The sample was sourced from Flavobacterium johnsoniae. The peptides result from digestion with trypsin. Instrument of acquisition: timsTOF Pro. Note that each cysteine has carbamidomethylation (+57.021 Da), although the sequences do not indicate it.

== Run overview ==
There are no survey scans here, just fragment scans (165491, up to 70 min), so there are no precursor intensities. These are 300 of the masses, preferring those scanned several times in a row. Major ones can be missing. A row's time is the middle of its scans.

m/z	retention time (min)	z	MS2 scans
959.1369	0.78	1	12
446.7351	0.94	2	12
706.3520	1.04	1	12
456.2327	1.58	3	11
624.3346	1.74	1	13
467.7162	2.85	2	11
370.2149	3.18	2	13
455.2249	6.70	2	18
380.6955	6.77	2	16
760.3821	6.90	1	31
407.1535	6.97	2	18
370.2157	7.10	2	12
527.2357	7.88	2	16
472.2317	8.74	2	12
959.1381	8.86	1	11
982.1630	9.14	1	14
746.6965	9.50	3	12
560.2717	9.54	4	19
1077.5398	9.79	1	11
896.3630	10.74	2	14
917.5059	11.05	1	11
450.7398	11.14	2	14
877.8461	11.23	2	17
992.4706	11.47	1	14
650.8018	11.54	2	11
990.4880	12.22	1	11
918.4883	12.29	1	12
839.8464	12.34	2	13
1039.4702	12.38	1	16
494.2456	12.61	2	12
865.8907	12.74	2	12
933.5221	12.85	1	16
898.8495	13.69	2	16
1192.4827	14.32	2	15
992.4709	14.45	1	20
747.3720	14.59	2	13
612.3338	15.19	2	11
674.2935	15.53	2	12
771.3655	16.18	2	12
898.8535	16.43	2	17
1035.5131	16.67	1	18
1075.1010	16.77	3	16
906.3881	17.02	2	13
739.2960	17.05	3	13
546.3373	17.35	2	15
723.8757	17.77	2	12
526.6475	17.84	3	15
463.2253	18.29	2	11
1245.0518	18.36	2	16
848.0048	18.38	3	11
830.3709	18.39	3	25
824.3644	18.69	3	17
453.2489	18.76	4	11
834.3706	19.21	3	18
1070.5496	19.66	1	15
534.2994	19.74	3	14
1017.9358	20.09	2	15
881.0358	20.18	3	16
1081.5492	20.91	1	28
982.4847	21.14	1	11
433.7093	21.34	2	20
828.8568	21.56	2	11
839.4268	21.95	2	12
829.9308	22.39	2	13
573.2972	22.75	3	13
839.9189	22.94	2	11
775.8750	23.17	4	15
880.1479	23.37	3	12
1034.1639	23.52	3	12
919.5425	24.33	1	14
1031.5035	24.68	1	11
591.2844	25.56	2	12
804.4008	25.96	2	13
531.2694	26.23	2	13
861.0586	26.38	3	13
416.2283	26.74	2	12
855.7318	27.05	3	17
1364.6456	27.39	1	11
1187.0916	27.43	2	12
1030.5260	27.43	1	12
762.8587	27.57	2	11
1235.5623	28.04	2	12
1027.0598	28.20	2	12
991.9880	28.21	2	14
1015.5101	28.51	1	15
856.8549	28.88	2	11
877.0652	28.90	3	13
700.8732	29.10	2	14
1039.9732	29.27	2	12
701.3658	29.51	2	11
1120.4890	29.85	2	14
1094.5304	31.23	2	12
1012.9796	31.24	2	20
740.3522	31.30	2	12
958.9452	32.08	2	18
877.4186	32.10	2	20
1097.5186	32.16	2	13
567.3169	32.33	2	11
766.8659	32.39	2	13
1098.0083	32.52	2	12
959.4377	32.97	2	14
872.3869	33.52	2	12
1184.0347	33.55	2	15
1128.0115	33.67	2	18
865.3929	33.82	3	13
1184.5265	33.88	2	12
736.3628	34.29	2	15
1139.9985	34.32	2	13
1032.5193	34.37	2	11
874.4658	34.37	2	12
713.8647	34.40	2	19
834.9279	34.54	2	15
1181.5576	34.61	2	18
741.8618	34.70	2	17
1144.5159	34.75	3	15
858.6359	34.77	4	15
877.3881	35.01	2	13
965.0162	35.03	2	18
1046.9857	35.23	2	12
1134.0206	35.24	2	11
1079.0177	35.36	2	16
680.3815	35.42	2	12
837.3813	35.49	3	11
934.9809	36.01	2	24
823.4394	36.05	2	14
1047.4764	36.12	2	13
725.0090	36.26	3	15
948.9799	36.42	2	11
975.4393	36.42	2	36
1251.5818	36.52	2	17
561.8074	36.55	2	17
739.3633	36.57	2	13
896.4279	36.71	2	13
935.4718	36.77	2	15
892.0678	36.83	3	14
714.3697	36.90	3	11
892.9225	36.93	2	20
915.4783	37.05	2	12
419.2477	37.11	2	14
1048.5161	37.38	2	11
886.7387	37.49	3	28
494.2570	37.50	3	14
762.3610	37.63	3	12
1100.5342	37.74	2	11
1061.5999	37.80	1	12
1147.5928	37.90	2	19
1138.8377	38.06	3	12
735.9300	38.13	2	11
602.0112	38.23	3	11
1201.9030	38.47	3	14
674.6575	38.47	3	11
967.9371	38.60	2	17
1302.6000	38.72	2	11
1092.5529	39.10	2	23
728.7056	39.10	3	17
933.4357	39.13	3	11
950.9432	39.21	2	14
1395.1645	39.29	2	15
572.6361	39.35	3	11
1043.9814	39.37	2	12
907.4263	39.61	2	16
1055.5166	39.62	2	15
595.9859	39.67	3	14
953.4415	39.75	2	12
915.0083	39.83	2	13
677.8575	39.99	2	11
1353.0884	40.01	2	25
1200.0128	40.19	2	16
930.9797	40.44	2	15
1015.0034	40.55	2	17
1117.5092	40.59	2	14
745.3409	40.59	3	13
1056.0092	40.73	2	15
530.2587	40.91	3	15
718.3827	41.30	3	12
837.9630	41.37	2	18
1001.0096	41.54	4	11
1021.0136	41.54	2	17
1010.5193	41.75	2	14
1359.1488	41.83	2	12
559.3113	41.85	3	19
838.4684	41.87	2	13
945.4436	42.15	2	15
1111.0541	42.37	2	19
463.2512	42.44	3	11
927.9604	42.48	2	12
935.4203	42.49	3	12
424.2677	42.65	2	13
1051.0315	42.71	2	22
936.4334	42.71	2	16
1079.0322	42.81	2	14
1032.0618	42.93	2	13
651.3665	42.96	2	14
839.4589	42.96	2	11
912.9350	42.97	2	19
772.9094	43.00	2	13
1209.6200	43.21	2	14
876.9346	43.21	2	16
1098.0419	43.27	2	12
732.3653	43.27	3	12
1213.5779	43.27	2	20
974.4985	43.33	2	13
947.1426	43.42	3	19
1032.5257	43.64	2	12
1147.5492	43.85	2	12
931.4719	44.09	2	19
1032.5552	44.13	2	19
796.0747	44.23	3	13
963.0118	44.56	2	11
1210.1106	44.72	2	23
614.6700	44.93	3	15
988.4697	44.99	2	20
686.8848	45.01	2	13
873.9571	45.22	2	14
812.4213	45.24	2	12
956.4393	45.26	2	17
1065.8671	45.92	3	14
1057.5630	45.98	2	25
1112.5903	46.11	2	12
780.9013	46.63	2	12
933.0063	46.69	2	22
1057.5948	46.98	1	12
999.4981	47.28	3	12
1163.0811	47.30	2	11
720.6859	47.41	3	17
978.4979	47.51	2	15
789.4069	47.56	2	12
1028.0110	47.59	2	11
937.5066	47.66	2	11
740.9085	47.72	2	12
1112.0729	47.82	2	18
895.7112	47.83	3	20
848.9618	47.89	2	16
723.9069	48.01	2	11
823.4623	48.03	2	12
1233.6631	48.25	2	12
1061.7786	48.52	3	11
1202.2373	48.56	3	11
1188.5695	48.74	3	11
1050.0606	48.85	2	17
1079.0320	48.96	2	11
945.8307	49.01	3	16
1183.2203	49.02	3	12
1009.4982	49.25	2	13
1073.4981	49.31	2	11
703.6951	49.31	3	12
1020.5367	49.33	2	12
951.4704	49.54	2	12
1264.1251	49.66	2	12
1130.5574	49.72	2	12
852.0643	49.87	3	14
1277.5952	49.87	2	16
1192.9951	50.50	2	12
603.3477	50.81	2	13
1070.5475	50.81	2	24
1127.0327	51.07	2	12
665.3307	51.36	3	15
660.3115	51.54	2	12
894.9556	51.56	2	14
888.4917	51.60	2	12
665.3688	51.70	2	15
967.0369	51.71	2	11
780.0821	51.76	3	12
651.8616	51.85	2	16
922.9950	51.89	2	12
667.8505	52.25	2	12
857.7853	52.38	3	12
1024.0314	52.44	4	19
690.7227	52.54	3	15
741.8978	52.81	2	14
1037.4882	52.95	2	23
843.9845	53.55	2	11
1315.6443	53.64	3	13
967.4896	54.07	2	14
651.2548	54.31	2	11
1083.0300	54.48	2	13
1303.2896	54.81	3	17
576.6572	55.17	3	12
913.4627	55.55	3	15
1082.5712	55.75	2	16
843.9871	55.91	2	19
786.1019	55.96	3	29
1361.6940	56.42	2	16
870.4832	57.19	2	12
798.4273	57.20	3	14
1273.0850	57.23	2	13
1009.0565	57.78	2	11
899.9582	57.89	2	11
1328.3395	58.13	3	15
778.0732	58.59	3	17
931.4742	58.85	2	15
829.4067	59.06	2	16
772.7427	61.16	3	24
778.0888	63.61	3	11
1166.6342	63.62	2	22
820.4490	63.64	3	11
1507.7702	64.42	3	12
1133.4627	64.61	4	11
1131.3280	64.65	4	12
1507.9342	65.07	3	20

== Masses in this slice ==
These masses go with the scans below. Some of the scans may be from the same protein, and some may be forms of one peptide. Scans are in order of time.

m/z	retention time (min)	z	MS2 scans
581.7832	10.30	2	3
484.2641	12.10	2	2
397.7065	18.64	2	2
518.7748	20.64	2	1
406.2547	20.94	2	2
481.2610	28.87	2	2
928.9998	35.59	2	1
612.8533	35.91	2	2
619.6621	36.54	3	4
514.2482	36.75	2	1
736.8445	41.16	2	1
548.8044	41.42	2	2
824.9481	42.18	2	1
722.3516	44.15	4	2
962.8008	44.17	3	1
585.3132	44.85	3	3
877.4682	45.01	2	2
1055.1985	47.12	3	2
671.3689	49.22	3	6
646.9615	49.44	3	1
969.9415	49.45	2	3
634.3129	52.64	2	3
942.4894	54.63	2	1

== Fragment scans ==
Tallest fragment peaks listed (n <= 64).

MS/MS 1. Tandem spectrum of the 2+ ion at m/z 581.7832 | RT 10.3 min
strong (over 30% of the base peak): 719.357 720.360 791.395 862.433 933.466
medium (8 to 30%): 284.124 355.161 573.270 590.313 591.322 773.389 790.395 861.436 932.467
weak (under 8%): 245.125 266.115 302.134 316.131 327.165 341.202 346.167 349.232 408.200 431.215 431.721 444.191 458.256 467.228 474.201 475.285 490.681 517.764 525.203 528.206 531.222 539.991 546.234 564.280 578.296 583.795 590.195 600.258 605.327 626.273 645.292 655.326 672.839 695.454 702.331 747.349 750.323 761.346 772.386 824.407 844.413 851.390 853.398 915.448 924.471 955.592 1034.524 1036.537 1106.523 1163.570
Interpreted peaks: b3-H2O = 284.124, b3 = 302.134, b4-H2O = 355.161, y8²⁺ = 431.215, y4-NH3 = 458.256, y4 = 475.285, precursor-NH3²⁺ = 573.270, y5 = 590.313, y6-NH3 = 702.331, y6 = 719.357, y7-H2O = 772.386, y7 = 790.395, y8-NH3 = 844.413, y8 = 861.436, y9-NH3 = 915.448, y9 = 932.467
Likeliest peptide: ETAAAEDQTVK
Confidence: high, 99%
Protein: Cytochrome c biogenesis protein, transmembrane region (Fjoh_2139, A5FHZ7)

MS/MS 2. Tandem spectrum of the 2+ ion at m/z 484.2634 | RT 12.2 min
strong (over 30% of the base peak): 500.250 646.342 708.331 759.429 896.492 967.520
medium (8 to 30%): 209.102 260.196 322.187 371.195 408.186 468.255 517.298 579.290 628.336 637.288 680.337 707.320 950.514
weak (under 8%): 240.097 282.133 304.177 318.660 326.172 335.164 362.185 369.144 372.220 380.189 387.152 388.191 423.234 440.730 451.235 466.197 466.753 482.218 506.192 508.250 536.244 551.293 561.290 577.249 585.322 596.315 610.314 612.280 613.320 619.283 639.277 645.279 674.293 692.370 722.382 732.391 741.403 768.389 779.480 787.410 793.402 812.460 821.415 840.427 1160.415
Interpreted peaks: b2 = 209.102, y2 = 260.196, b3-H2O = 304.177, b3 = 322.187, int IEQ = 371.195, y3-NH3 = 372.220, int EQE = 387.152, a4 = 423.234, b4 = 451.235, int HIEQ = 508.250, y4 = 517.298, a5 = 551.293, b5 = 579.290, y5-H2O = 628.336, y5 = 646.342, a6 = 680.337, b6 = 708.331, y6-H2O = 741.403, y6 = 759.429, b7 = 821.415, y7 = 896.492, precursor = 967.520
Likeliest peptide: AHIEQEIK
Confidence: high, 99%
Protein: Cytochrome c biogenesis protein, transmembrane region (Fjoh_2139, A5FHZ7)

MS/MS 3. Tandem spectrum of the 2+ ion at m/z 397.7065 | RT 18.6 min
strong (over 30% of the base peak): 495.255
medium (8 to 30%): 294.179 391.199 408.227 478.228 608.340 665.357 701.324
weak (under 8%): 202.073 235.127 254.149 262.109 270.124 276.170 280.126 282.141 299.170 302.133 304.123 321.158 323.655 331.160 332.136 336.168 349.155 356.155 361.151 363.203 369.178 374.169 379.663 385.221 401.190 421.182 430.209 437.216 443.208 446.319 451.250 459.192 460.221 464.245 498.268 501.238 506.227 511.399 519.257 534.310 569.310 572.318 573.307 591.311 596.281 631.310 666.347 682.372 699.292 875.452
Interpreted peaks: y2-H2O = 276.170, b3-H2O = 282.141, y2 = 294.179, b4-H2O = 369.178, y3-NH3 = 391.199, y3 = 408.227, y4-NH3 = 478.228, y4 = 495.255, b5 = 501.238, y5-NH3 = 591.311, y5 = 608.340, y6 = 665.357
Likeliest peptide: EGISNFK
Confidence: high, 99%
Protein: Cytochrome c biogenesis protein, transmembrane region (Fjoh_2139, A5FHZ7)

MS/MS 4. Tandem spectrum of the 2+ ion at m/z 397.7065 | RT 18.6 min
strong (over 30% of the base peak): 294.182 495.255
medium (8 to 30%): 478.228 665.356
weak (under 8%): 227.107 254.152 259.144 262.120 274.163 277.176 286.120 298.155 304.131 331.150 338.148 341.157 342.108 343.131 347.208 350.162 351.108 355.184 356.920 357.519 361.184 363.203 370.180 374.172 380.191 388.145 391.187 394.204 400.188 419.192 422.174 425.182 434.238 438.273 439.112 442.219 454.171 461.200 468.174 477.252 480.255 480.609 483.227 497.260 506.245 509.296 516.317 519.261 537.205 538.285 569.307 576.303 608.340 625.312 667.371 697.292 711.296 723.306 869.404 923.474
The same precursor as scan 3 and at about the same time. Recurring here: that scan's y2, y4, y5 and y6.
Interpreted peaks: int NF = 262.120, y2 = 294.182, y4-H2O = 477.252, y4-NH3 = 478.228, b5-H2O = 483.227, y4 = 495.255, y5 = 608.340, y6 = 665.356
Likeliest peptide: EGISNFK
Confidence: fairly high, 95%
Protein: Cytochrome c biogenesis protein, transmembrane region (Fjoh_2139, A5FHZ7)

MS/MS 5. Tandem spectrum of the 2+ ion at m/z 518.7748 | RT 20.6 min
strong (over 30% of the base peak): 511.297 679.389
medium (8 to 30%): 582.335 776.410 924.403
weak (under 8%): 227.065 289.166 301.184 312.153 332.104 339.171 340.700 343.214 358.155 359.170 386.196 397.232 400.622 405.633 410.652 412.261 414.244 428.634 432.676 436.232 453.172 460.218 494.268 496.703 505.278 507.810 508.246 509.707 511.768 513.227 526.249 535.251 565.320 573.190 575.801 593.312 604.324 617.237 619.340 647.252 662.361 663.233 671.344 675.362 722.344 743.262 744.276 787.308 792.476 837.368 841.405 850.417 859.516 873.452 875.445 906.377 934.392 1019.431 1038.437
Interpreted peaks: b2-H2O = 227.065, y3 = 343.214, b3 = 358.155, y4 = 414.244, y5-NH3 = 494.268, int PAPAPA = 505.278, b5-H2O = 508.246, y5 = 511.297, b5 = 526.249, y6 = 582.335, y7-NH3 = 662.361, y7 = 679.389, y8 = 792.476
Likeliest peptide: EDIPAPAPAR
Confidence: high, 99%
Protein: Cytochrome c biogenesis protein, transmembrane region (Fjoh_2139, A5FHZ7)

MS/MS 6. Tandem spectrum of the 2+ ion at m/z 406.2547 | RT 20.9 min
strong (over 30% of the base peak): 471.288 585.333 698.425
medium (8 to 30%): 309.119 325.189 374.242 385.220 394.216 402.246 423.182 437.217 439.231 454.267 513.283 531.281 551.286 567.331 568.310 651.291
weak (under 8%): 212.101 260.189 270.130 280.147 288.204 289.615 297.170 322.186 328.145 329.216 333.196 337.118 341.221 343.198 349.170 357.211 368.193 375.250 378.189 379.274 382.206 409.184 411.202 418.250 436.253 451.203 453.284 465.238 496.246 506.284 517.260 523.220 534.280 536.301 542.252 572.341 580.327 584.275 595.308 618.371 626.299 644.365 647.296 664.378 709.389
Interpreted peaks: int INP = 325.189, b3 = 341.221, y3-NH3 = 357.211, y3 = 374.242, int INPN = 439.231, y4-H2O = 453.284, y4-NH3 = 454.267, y5-NH3 = 568.310, y5 = 585.333, y6 = 698.425
Likeliest peptide: IINPNLK
Confidence: fairly high, 95%
Protein: Cytochrome c biogenesis protein, transmembrane region (Fjoh_2139, A5FHZ7)

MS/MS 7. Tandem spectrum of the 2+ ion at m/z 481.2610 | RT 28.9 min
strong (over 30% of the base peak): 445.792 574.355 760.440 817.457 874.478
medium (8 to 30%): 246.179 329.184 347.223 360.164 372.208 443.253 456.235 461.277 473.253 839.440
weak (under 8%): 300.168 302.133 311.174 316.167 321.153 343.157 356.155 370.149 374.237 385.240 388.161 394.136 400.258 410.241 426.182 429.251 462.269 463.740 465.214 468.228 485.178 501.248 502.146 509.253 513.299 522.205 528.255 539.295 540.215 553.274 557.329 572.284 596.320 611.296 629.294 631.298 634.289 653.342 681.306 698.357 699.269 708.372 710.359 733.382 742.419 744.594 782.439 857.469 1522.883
Interpreted peaks: y2 = 246.179, int WL = 300.168, int LNT-H2O = 311.174, int LNT = 329.184, y3 = 347.223, a4 = 360.164, b4-H2O = 370.149, y6-NH3²⁺ = 372.208, b4 = 388.161, y4-H2O = 443.253, y4 = 461.277, a5 = 473.253, b5 = 501.248, y5-NH3 = 557.329, y5 = 574.355, y6-H2O = 742.419, y6 = 760.440, y7 = 817.457, y8 = 874.478
Likeliest peptide: SGGWLNTVK
Confidence: high, 99%
Protein: Cytochrome c biogenesis protein, transmembrane region (Fjoh_2139, A5FHZ7)

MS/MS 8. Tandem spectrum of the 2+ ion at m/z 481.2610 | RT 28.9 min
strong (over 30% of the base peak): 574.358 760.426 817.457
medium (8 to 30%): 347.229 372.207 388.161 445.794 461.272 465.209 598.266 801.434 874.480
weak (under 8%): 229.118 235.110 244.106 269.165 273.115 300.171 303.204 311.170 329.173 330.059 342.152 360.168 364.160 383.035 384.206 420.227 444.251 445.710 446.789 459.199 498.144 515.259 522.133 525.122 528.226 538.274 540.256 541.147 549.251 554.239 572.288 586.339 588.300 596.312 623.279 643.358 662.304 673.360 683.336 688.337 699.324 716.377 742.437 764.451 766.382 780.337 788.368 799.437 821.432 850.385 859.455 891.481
The same precursor as scan 7 and at about the same time. The peaks in common include that scan's b4, y3, y4, y5, y7 and y8.
Interpreted peaks: int GW = 244.106, int WL = 300.171, y3 = 347.229, a4 = 360.168, y6-NH3²⁺ = 372.207, b4 = 388.161, y4-NH3 = 444.251, y4 = 461.272, int WLNT = 515.259, y5 = 574.358, b6-NH3 = 598.266, y7-H2O = 799.437, y7 = 817.457, y8 = 874.480
Likeliest peptide: SGGWLNTVK
Confidence: high, 99%
Protein: Cytochrome c biogenesis protein, transmembrane region (Fjoh_2139, A5FHZ7)

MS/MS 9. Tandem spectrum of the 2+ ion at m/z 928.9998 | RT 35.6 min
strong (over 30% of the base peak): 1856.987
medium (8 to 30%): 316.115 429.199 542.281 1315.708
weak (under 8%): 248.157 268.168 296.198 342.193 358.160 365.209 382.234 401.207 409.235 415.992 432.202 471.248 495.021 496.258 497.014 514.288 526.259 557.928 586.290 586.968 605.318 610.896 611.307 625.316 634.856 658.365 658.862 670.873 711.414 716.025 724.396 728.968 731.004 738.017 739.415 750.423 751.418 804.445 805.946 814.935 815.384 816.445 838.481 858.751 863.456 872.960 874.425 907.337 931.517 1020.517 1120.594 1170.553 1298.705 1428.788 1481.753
Interpreted peaks: y2 = 248.157, int PVV = 296.198, int DEA = 316.115, b3 = 358.160, b4 = 429.199, a5 = 514.288, b5 = 542.281, y5 = 605.318, y12²⁺ = 658.365, y14²⁺ = 750.423, y7 = 804.445, y15-H2O²⁺ = 805.946, y15²⁺ = 814.935, y16-H2O²⁺ = 863.456, y9 = 1020.517, y12-NH3 = 1298.705, y12 = 1315.708, y13 = 1428.788, precursor = 1856.987
Likeliest peptide: IDEALPVVSEAKLDETK
Confidence: high, 99%
Protein: Cytochrome c biogenesis protein, transmembrane region (Fjoh_2139, A5FHZ7)

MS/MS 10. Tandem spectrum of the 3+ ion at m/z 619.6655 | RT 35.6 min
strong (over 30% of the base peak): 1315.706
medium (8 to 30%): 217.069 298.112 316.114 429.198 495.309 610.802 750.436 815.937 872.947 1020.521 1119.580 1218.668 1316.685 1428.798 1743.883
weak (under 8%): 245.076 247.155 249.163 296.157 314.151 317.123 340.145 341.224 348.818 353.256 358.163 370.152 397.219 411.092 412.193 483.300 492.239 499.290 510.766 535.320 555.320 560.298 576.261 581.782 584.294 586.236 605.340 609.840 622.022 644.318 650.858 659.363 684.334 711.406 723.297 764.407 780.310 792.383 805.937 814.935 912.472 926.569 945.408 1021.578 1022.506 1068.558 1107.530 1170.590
Same neutral mass as scan 9, in a different charge state and at about the same time. The peaks in common include scan 9's b3, b4, y9, y12, y13 and y15²⁺.
Interpreted peaks: int DE = 245.076, int DEA = 316.114, b3-H2O = 340.145, b3 = 358.163, b4 = 429.198, y4 = 492.239, y9²⁺ = 510.766, y10²⁺ = 560.298, y11²⁺ = 609.840, y15-H2O²⁺ = 805.937, y15²⁺ = 814.935, y9 = 1020.521, y10 = 1119.580, y11 = 1218.668, y12 = 1315.706, y13 = 1428.798, y16 = 1743.883
Likeliest peptide: IDEALPVVSEAKLDETK
Confidence: high, 99%
Protein: Cytochrome c biogenesis protein, transmembrane region (Fjoh_2139, A5FHZ7)

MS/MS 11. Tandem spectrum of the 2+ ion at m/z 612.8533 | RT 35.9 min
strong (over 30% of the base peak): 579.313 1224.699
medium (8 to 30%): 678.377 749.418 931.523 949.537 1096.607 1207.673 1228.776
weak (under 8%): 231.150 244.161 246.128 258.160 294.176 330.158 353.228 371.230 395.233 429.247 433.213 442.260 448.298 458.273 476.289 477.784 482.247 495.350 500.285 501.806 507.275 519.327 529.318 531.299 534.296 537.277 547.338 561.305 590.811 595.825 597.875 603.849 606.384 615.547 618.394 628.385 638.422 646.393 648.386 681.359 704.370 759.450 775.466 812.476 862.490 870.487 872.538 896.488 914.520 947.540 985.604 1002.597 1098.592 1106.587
Interpreted peaks: b2-H2O = 258.160, y2 = 294.176, int SIAV = 371.230, y3 = 395.233, b4-H2O = 458.273, b4 = 476.289, b5-H2O = 529.318, y5-H2O = 561.305, y5 = 579.313, precursor-H2O²⁺ = 603.849, a6 = 618.394, b6-H2O = 628.385, b6 = 646.393, y6 = 678.377, y7 = 749.418, b8-H2O = 812.476, y8 = 862.490, b9 = 931.523, y9 = 949.537, y10 = 1096.607, precursor = 1224.699
Likeliest peptide: KFSIAVPSTFK
Confidence: high, 99%
Protein: Cytochrome c biogenesis protein, transmembrane region (Fjoh_2139, A5FHZ7)

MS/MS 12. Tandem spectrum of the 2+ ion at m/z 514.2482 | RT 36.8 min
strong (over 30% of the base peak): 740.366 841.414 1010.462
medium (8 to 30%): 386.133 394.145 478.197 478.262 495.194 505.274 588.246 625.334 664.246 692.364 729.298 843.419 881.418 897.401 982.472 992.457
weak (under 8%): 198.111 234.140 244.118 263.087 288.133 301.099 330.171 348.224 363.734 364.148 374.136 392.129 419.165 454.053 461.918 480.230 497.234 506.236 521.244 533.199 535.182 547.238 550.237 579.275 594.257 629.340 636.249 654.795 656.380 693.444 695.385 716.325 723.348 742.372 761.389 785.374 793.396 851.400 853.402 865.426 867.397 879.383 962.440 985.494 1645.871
Interpreted peaks: b2 = 288.133, int TDF = 364.148, int DFM = 394.145, y4 = 478.262, int TDFM = 495.194, b4 = 550.237, y5 = 625.334, y6-NH3 = 723.348, y6 = 740.366, y7 = 841.414
Likeliest peptide: WTDFMISK
Confidence: high, 99%
Protein: Cytochrome c biogenesis protein, transmembrane region (Fjoh_2139, A5FHZ7)

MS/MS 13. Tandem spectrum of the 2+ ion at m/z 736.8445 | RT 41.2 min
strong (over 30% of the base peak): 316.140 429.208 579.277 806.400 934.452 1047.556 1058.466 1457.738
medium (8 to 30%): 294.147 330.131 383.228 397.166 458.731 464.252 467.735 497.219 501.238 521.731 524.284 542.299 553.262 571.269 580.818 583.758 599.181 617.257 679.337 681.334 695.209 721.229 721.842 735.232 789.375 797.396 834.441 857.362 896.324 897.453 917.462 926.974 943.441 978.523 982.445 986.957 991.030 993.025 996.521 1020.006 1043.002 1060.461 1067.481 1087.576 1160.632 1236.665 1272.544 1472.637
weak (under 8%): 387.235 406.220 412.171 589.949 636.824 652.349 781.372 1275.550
Interpreted peaks: y3 = 406.220, y9²⁺ = 579.277, y5 = 681.334, y7 = 943.441, y8 = 1058.466, b9 = 1067.481, y10 = 1272.544
Likeliest peptide: TVDVDFDFQVCK
Confidence: fairly high, 90%
Protein: Cytochrome c biogenesis protein, transmembrane region (Fjoh_2139, A5FHZ7)

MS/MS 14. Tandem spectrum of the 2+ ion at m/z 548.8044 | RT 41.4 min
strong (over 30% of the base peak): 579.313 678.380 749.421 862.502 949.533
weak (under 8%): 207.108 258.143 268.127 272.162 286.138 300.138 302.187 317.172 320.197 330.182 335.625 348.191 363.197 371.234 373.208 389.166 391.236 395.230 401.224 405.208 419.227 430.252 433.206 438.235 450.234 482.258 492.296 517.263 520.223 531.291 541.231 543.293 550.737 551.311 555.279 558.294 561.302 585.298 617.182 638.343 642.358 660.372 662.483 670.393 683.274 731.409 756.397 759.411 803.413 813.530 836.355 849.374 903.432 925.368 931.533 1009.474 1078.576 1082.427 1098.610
Relative to scan 11, the neutral mass is about 128.10 Da lighter. Recurring here: that scan's y3, y5, y6, y7, y8 and y9. Shifted by that mass: that scan's b4 to 348.191 (b3 here).
Interpreted peaks: int PST-H2O = 268.127, int SIA = 272.162, int PST = 286.138, a3 = 320.197, b3-H2O = 330.182, b3 = 348.191, a4 = 391.236, y3 = 395.230, b4 = 419.227, int PSTF = 433.206, y4 = 482.258, y5-H2O = 561.302, y5 = 579.313, y6-H2O = 660.372, y6 = 678.380, y7-H2O = 731.409, y7 = 749.421, y8 = 862.502, y9 = 949.533
Likeliest peptide: FSIAVPSTFK
Confidence: high, 99%
Protein: Cytochrome c biogenesis protein, transmembrane region (Fjoh_2139, A5FHZ7)

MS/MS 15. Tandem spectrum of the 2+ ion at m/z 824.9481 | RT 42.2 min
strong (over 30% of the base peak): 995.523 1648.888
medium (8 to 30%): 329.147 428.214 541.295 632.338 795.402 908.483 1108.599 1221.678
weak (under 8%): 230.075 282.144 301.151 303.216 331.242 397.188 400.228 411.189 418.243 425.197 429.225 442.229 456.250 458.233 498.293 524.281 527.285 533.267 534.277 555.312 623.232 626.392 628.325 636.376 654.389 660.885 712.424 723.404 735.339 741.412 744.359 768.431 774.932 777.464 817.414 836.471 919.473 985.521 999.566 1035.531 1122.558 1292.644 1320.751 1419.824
Interpreted peaks: b2 = 230.075, a3 = 301.151, y2 = 303.216, b3 = 329.147, y3-H2O = 400.228, b4-NH3 = 411.189, y3 = 418.243, b4 = 428.214, b5-NH3 = 524.281, y4 = 533.267, b5 = 541.295, a6 = 626.392, y5 = 632.338, b6-H2O = 636.376, b6 = 654.389, y11²⁺ = 660.885, b7-H2O = 723.404, b7 = 741.412, y6 = 795.402, b8-H2O = 836.471, y7 = 908.483, y8 = 995.523, b9-H2O = 999.566, y9 = 1108.599, y10 = 1221.678, y11 = 1320.751, y12 = 1419.824, precursor = 1648.888
Likeliest peptide: NDVVLISLYVDDKR
Confidence: high, 99%
Protein: Cytochrome c biogenesis protein, transmembrane region (Fjoh_2139, A5FHZ7)

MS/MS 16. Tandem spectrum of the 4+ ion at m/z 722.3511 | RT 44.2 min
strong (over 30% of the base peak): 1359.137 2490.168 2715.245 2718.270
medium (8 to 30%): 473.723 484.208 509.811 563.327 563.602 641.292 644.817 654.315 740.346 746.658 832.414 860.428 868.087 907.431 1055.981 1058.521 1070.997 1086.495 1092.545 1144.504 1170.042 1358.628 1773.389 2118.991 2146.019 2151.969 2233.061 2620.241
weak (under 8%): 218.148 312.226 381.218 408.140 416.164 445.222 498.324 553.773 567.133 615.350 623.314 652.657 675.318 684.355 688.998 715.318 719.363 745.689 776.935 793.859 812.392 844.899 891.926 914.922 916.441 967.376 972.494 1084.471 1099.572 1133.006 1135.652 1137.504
Interpreted peaks: y2 = 218.148, y3 = 381.218, int DYE = 408.140, y11²⁺ = 641.292, b7 = 654.315, y7-H2O = 719.363, b23³⁺ = 812.392, y16²⁺ = 914.922, b11 = 1058.521, b21²⁺ = 1133.006, y10 = 1144.504, y25²⁺ = 1358.628, y20 = 2233.061, y23 = 2490.168
Likeliest peptide: GLPEGAELGPHGIMVFHDYEDGLAYAK
Confidence: fairly high, 90%
Protein: Cytochrome c biogenesis protein, transmembrane region (Fjoh_2139, A5FHZ7)

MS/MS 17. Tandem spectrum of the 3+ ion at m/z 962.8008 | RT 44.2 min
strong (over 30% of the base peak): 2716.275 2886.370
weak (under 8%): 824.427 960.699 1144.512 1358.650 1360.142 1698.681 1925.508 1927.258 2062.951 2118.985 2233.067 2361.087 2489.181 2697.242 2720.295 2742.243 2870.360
The same neutral mass as scan 16, at another charge and at about the same time. Recurring here: that scan's y10, y20 and y25²⁺.
Interpreted peaks: b9 = 824.427, y10 = 1144.512, y25²⁺ = 1358.650, y18 = 2062.951, y20 = 2233.067, y25 = 2716.275, precursor = 2886.370
Likeliest peptide: GLPEGAELGPHGIMVFHDYEDGLAYAK
Confidence: low, 60%
Protein: Cytochrome c biogenesis protein, transmembrane region (Fjoh_2139, A5FHZ7), if the peptide is right

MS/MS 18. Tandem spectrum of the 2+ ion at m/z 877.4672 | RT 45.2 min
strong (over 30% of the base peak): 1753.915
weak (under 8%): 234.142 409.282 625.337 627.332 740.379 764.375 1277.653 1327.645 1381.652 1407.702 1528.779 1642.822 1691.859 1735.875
Interpreted peaks: y2 = 234.142, b4-H2O = 409.282, y5 = 625.337, y6 = 740.379, y13²⁺ = 764.375, y11 = 1327.645, b12 = 1407.702, precursor = 1753.915
Likeliest peptide: IITVGDKWTDFMISK
Confidence: fairly high, 90%
Protein: Cytochrome c biogenesis protein, transmembrane region (Fjoh_2139, A5FHZ7)

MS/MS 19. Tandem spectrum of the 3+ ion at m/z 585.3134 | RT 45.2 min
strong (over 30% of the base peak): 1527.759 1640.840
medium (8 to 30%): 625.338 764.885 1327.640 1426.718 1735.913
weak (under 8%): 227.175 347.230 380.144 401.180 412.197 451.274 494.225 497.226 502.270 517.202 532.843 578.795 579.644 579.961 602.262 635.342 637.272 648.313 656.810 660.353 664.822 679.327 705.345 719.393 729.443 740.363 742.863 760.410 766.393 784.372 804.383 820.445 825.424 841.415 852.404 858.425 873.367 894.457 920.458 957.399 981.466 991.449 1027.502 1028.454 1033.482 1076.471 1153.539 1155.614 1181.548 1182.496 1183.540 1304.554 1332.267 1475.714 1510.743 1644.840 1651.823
Same neutral mass as scan 18, in a different charge state and at about the same time. Shared peaks include that scan's y5, y6 and y11.
Interpreted peaks: b2 = 227.175, y3 = 347.230, precursor-NH3³⁺ = 579.644, y5 = 625.338, y12-NH3²⁺ = 705.345, y6 = 740.363, y7 = 841.415, y8 = 1027.502, y11 = 1327.640, y12 = 1426.718, y13-NH3 = 1510.743, y13 = 1527.759, y14 = 1640.840
Likeliest peptide: IITVGDKWTDFMISK
Confidence: high, 99%
Protein: Cytochrome c biogenesis protein, transmembrane region (Fjoh_2139, A5FHZ7)

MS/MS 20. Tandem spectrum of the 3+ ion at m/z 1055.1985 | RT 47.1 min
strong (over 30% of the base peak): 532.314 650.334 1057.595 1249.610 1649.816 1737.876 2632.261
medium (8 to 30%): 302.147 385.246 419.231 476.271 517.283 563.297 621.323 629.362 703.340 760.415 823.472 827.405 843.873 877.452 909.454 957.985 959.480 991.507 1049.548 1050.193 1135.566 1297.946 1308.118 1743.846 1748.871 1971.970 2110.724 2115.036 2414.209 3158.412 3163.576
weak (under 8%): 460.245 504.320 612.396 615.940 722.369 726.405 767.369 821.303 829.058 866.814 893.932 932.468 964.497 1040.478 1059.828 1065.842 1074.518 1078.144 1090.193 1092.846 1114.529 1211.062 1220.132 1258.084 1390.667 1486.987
Interpreted peaks: b4 = 385.246, int ISAF = 419.231, y4 = 476.271, a5 = 504.320, b5 = 532.314, y5 = 563.297, b6 = 629.362, y6 = 650.334, y16²⁺ = 703.340, b7 = 726.405, b8 = 823.472, y9 = 877.452, y10 = 991.507, y12 = 1135.566, y25-NH3²⁺ = 1211.062, y14 = 1249.610, y27-NH3²⁺ = 1308.118, y18 = 1649.816, b19 = 1971.970, y27 = 2632.261, precursor = 3163.576
Likeliest peptide: LISAFPPPPQYSESPFGVGGSGNGAVSSESIK
Confidence: fairly high, 90%
Protein: Cytochrome c biogenesis protein, transmembrane region (Fjoh_2139, A5FHZ7)

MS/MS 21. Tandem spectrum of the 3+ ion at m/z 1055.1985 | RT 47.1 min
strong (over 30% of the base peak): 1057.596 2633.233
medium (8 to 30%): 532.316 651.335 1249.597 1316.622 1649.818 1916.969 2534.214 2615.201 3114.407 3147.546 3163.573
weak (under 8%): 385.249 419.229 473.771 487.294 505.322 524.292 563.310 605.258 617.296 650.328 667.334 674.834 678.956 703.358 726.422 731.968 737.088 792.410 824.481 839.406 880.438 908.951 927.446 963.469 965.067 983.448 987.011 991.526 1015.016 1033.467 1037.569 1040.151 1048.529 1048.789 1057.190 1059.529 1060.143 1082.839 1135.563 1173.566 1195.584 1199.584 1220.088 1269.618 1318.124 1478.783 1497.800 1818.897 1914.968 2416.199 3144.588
Same precursor as scan 20 and at about the same time. The peaks in common include scan 20's b4, b5, b7, y5, y6, y12, y14 and y18.
Interpreted peaks: b4 = 385.249, int ISAF = 419.229, b5 = 532.316, y5 = 563.310, int PQYSE = 605.258, y6 = 650.328, y15²⁺ = 674.834, y16²⁺ = 703.358, b7 = 726.422, y11 = 1048.529, y12 = 1135.563, y14 = 1249.597, y27²⁺ = 1316.622, y18 = 1649.818, b18 = 1914.968, y27-NH3 = 2615.201, precursor = 3163.573
Likeliest peptide: LISAFPPPPQYSESPFGVGGSGNGAVSSESIK
Confidence: fairly high, 90%
Protein: Cytochrome c biogenesis protein, transmembrane region (Fjoh_2139, A5FHZ7)

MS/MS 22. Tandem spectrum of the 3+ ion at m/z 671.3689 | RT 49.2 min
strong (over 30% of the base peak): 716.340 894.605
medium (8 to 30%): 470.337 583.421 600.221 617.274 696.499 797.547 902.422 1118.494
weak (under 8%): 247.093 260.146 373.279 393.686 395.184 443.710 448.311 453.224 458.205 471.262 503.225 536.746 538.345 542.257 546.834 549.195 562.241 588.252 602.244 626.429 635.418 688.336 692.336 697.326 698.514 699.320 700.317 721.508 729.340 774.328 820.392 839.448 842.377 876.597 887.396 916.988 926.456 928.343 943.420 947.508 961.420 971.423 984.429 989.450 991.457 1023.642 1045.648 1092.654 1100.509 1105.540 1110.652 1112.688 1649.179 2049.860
Interpreted peaks: b2 = 260.146, y3 = 373.279, y4 = 470.337, b4 = 503.225, y10-H2O²⁺ = 546.834, y5 = 583.421, b5 = 617.274, y6 = 696.499, b6-NH3 = 699.320, b6 = 716.340, y7 = 797.547, y8-H2O = 876.597, y8 = 894.605, b7 = 902.422, b8-H2O = 971.423, b8 = 989.450, y9 = 1023.642, y10-H2O = 1092.654, b9 = 1118.494
Likeliest peptide: KMENNVWSEPTILPILK
Confidence: high, 99%
Protein: Cytochrome c biogenesis protein, transmembrane region (Fjoh_2139, A5FHZ7)

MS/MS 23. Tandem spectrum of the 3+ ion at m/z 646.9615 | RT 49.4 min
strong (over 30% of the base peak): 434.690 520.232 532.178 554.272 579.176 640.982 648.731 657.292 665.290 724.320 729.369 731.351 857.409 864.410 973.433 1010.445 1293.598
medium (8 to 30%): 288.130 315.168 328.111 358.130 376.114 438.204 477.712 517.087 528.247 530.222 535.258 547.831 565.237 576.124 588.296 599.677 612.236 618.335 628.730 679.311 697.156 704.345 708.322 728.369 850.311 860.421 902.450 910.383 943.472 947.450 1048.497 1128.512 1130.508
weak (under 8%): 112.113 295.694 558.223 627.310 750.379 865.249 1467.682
Interpreted peaks: y3-H2O = 315.168, y8-H2O²⁺ = 477.712, y5 = 627.310, y12-NH3²⁺ = 679.311, y6 = 728.369, y7 = 857.409, y10 = 1128.512
Likeliest peptide: TAYNDVFGVDETFFEGK
Confidence: fairly high, 90%
Protein: Cytochrome c biogenesis protein, transmembrane region (Fjoh_2139, A5FHZ7)

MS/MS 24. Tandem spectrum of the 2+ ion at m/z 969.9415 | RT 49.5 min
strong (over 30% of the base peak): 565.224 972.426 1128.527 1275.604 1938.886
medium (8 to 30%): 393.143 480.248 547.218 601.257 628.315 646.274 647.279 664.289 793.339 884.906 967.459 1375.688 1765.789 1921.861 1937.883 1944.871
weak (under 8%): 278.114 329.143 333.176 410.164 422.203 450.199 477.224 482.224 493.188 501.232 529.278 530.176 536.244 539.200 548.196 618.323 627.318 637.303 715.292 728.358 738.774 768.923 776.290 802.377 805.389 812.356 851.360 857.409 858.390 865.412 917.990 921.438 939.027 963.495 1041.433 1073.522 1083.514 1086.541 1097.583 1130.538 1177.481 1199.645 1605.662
The same neutral mass as scan 23, at another charge and at about the same time. Recurring here: that scan's y5, y6, y7 and y10.
Interpreted peaks: int YN = 278.114, y3 = 333.176, int YND = 393.143, a4 = 422.203, b4 = 450.199, y4 = 480.248, y9²⁺ = 536.244, b5-H2O = 547.218, b5-NH3 = 548.196, b5 = 565.224, y5 = 627.318, b6-H2O = 646.274, b6-NH3 = 647.279, b6 = 664.289, y6 = 728.358, b7-H2O = 793.339, y14²⁺ = 802.377, b8-NH3 = 851.360, y7 = 857.409, b9 = 967.459, y8 = 972.426, y10 = 1128.527, y11 = 1275.604, precursor = 1938.886
Likeliest peptide: TAYNDVFGVDETFFEGK
Confidence: high, 99%
Protein: Cytochrome c biogenesis protein, transmembrane region (Fjoh_2139, A5FHZ7)

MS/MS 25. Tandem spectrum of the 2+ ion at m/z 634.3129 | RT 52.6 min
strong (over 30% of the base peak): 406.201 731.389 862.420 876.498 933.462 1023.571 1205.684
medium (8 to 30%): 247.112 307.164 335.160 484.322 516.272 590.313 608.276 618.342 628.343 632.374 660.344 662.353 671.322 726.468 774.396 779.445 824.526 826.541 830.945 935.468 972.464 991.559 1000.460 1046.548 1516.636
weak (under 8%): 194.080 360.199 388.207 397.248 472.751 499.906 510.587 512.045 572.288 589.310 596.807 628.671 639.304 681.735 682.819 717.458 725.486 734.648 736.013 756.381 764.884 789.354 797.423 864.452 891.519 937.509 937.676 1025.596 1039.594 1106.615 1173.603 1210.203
Interpreted peaks: -
Likeliest peptide: no reliable match

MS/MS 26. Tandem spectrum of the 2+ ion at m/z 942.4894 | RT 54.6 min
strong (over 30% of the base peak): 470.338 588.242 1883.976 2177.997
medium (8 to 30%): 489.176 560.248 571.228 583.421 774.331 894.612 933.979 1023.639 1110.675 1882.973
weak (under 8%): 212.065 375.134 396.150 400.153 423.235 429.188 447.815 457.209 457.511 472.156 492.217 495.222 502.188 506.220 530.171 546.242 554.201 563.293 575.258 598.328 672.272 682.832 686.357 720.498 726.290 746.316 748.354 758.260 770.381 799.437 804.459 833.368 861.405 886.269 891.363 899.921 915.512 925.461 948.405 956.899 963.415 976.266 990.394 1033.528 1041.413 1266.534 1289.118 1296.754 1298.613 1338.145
Compared with scan 22, this peptide measures about 128.12 Da lighter. The peaks in common include that scan's y4, y5, y8 and y9. Moved by the same mass: scan 22's b9 to 990.394 (b8 here).
Interpreted peaks: b3 = 375.134, y4 = 470.338, b4-NH3 = 472.156, b4 = 489.176, a5 = 560.248, b5-NH3 = 571.228, y5 = 583.421, b5 = 588.242, b6 = 774.331, y8 = 894.612, precursor-NH3²⁺ = 933.979, b8 = 990.394, y9 = 1023.639, y10 = 1110.675, y11 = 1296.754
Likeliest peptide: MENNVWSEPTILPILK
Confidence: fairly high, 90%
Protein: Cytochrome c biogenesis protein, transmembrane region (Fjoh_2139, A5FHZ7)

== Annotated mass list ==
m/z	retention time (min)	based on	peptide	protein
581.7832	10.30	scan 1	ETAAAEDQTVK	Cytochrome c biogenesis protein, transmembrane region (A5FHZ7)
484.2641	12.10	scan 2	AHIEQEIK	Cytochrome c biogenesis protein, transmembrane region (A5FHZ7)
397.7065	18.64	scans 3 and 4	EGISNFK	Cytochrome c biogenesis protein, transmembrane region (A5FHZ7)
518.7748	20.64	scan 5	EDIPAPAPAR	Cytochrome c biogenesis protein, transmembrane region (A5FHZ7)
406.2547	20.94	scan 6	IINPNLK	Cytochrome c biogenesis protein, transmembrane region (A5FHZ7)
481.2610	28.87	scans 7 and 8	SGGWLNTVK	Cytochrome c biogenesis protein, transmembrane region (A5FHZ7)
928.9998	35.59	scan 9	IDEALPVVSEAKLDETK	Cytochrome c biogenesis protein, transmembrane region (A5FHZ7)
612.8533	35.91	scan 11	KFSIAVPSTFK	Cytochrome c biogenesis protein, transmembrane region (A5FHZ7)
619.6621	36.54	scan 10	IDEALPVVSEAKLDETK	Cytochrome c biogenesis protein, transmembrane region (A5FHZ7)
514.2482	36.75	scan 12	WTDFMISK	Cytochrome c biogenesis protein, transmembrane region (A5FHZ7)
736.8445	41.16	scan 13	TVDVDFDFQVCK	Cytochrome c biogenesis protein, transmembrane region (A5FHZ7)
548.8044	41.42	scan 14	FSIAVPSTFK	Cytochrome c biogenesis protein, transmembrane region (A5FHZ7)
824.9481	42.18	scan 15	NDVVLISLYVDDKR	Cytochrome c biogenesis protein, transmembrane region (A5FHZ7)
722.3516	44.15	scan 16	GLPEGAELGPHGIMVFHDYEDGLAYAK	Cytochrome c biogenesis protein, transmembrane region (A5FHZ7)
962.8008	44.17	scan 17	GLPEGAELGPHGIMVFHDYEDGLAYAK (uncertain)	Cytochrome c biogenesis protein, transmembrane region (A5FHZ7), if the peptide is right
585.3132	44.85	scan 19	IITVGDKWTDFMISK	Cytochrome c biogenesis protein, transmembrane region (A5FHZ7)
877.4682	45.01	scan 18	IITVGDKWTDFMISK	Cytochrome c biogenesis protein, transmembrane region (A5FHZ7)
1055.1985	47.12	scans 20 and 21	LISAFPPPPQYSESPFGVGGSGNGAVSSESIK	Cytochrome c biogenesis protein, transmembrane region (A5FHZ7)
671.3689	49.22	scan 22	KMENNVWSEPTILPILK	Cytochrome c biogenesis protein, transmembrane region (A5FHZ7)
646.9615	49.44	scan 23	TAYNDVFGVDETFFEGK	Cytochrome c biogenesis protein, transmembrane region (A5FHZ7)
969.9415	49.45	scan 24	TAYNDVFGVDETFFEGK	Cytochrome c biogenesis protein, transmembrane region (A5FHZ7)
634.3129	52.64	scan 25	unassigned	-
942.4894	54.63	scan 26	MENNVWSEPTILPILK	Cytochrome c biogenesis protein, transmembrane region (A5FHZ7)

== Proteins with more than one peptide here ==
- Scans 1, 2, 3, 4, 5, 6, 7, 8, 9, 10, 11, 12, 13, 14, 15, 16, 18, 19, 20, 21, 22, 23, 24 and 26: 18 peptides of Cytochrome c biogenesis protein, transmembrane region (Fjoh_2139, A5FHZ7). These scans cover residues 104-147, 156-183, 195-205, 212-221, 412-420, 511-569, 589-619, 635-649 and 689-695 of its 695 residues. Scan 17 may belong here too.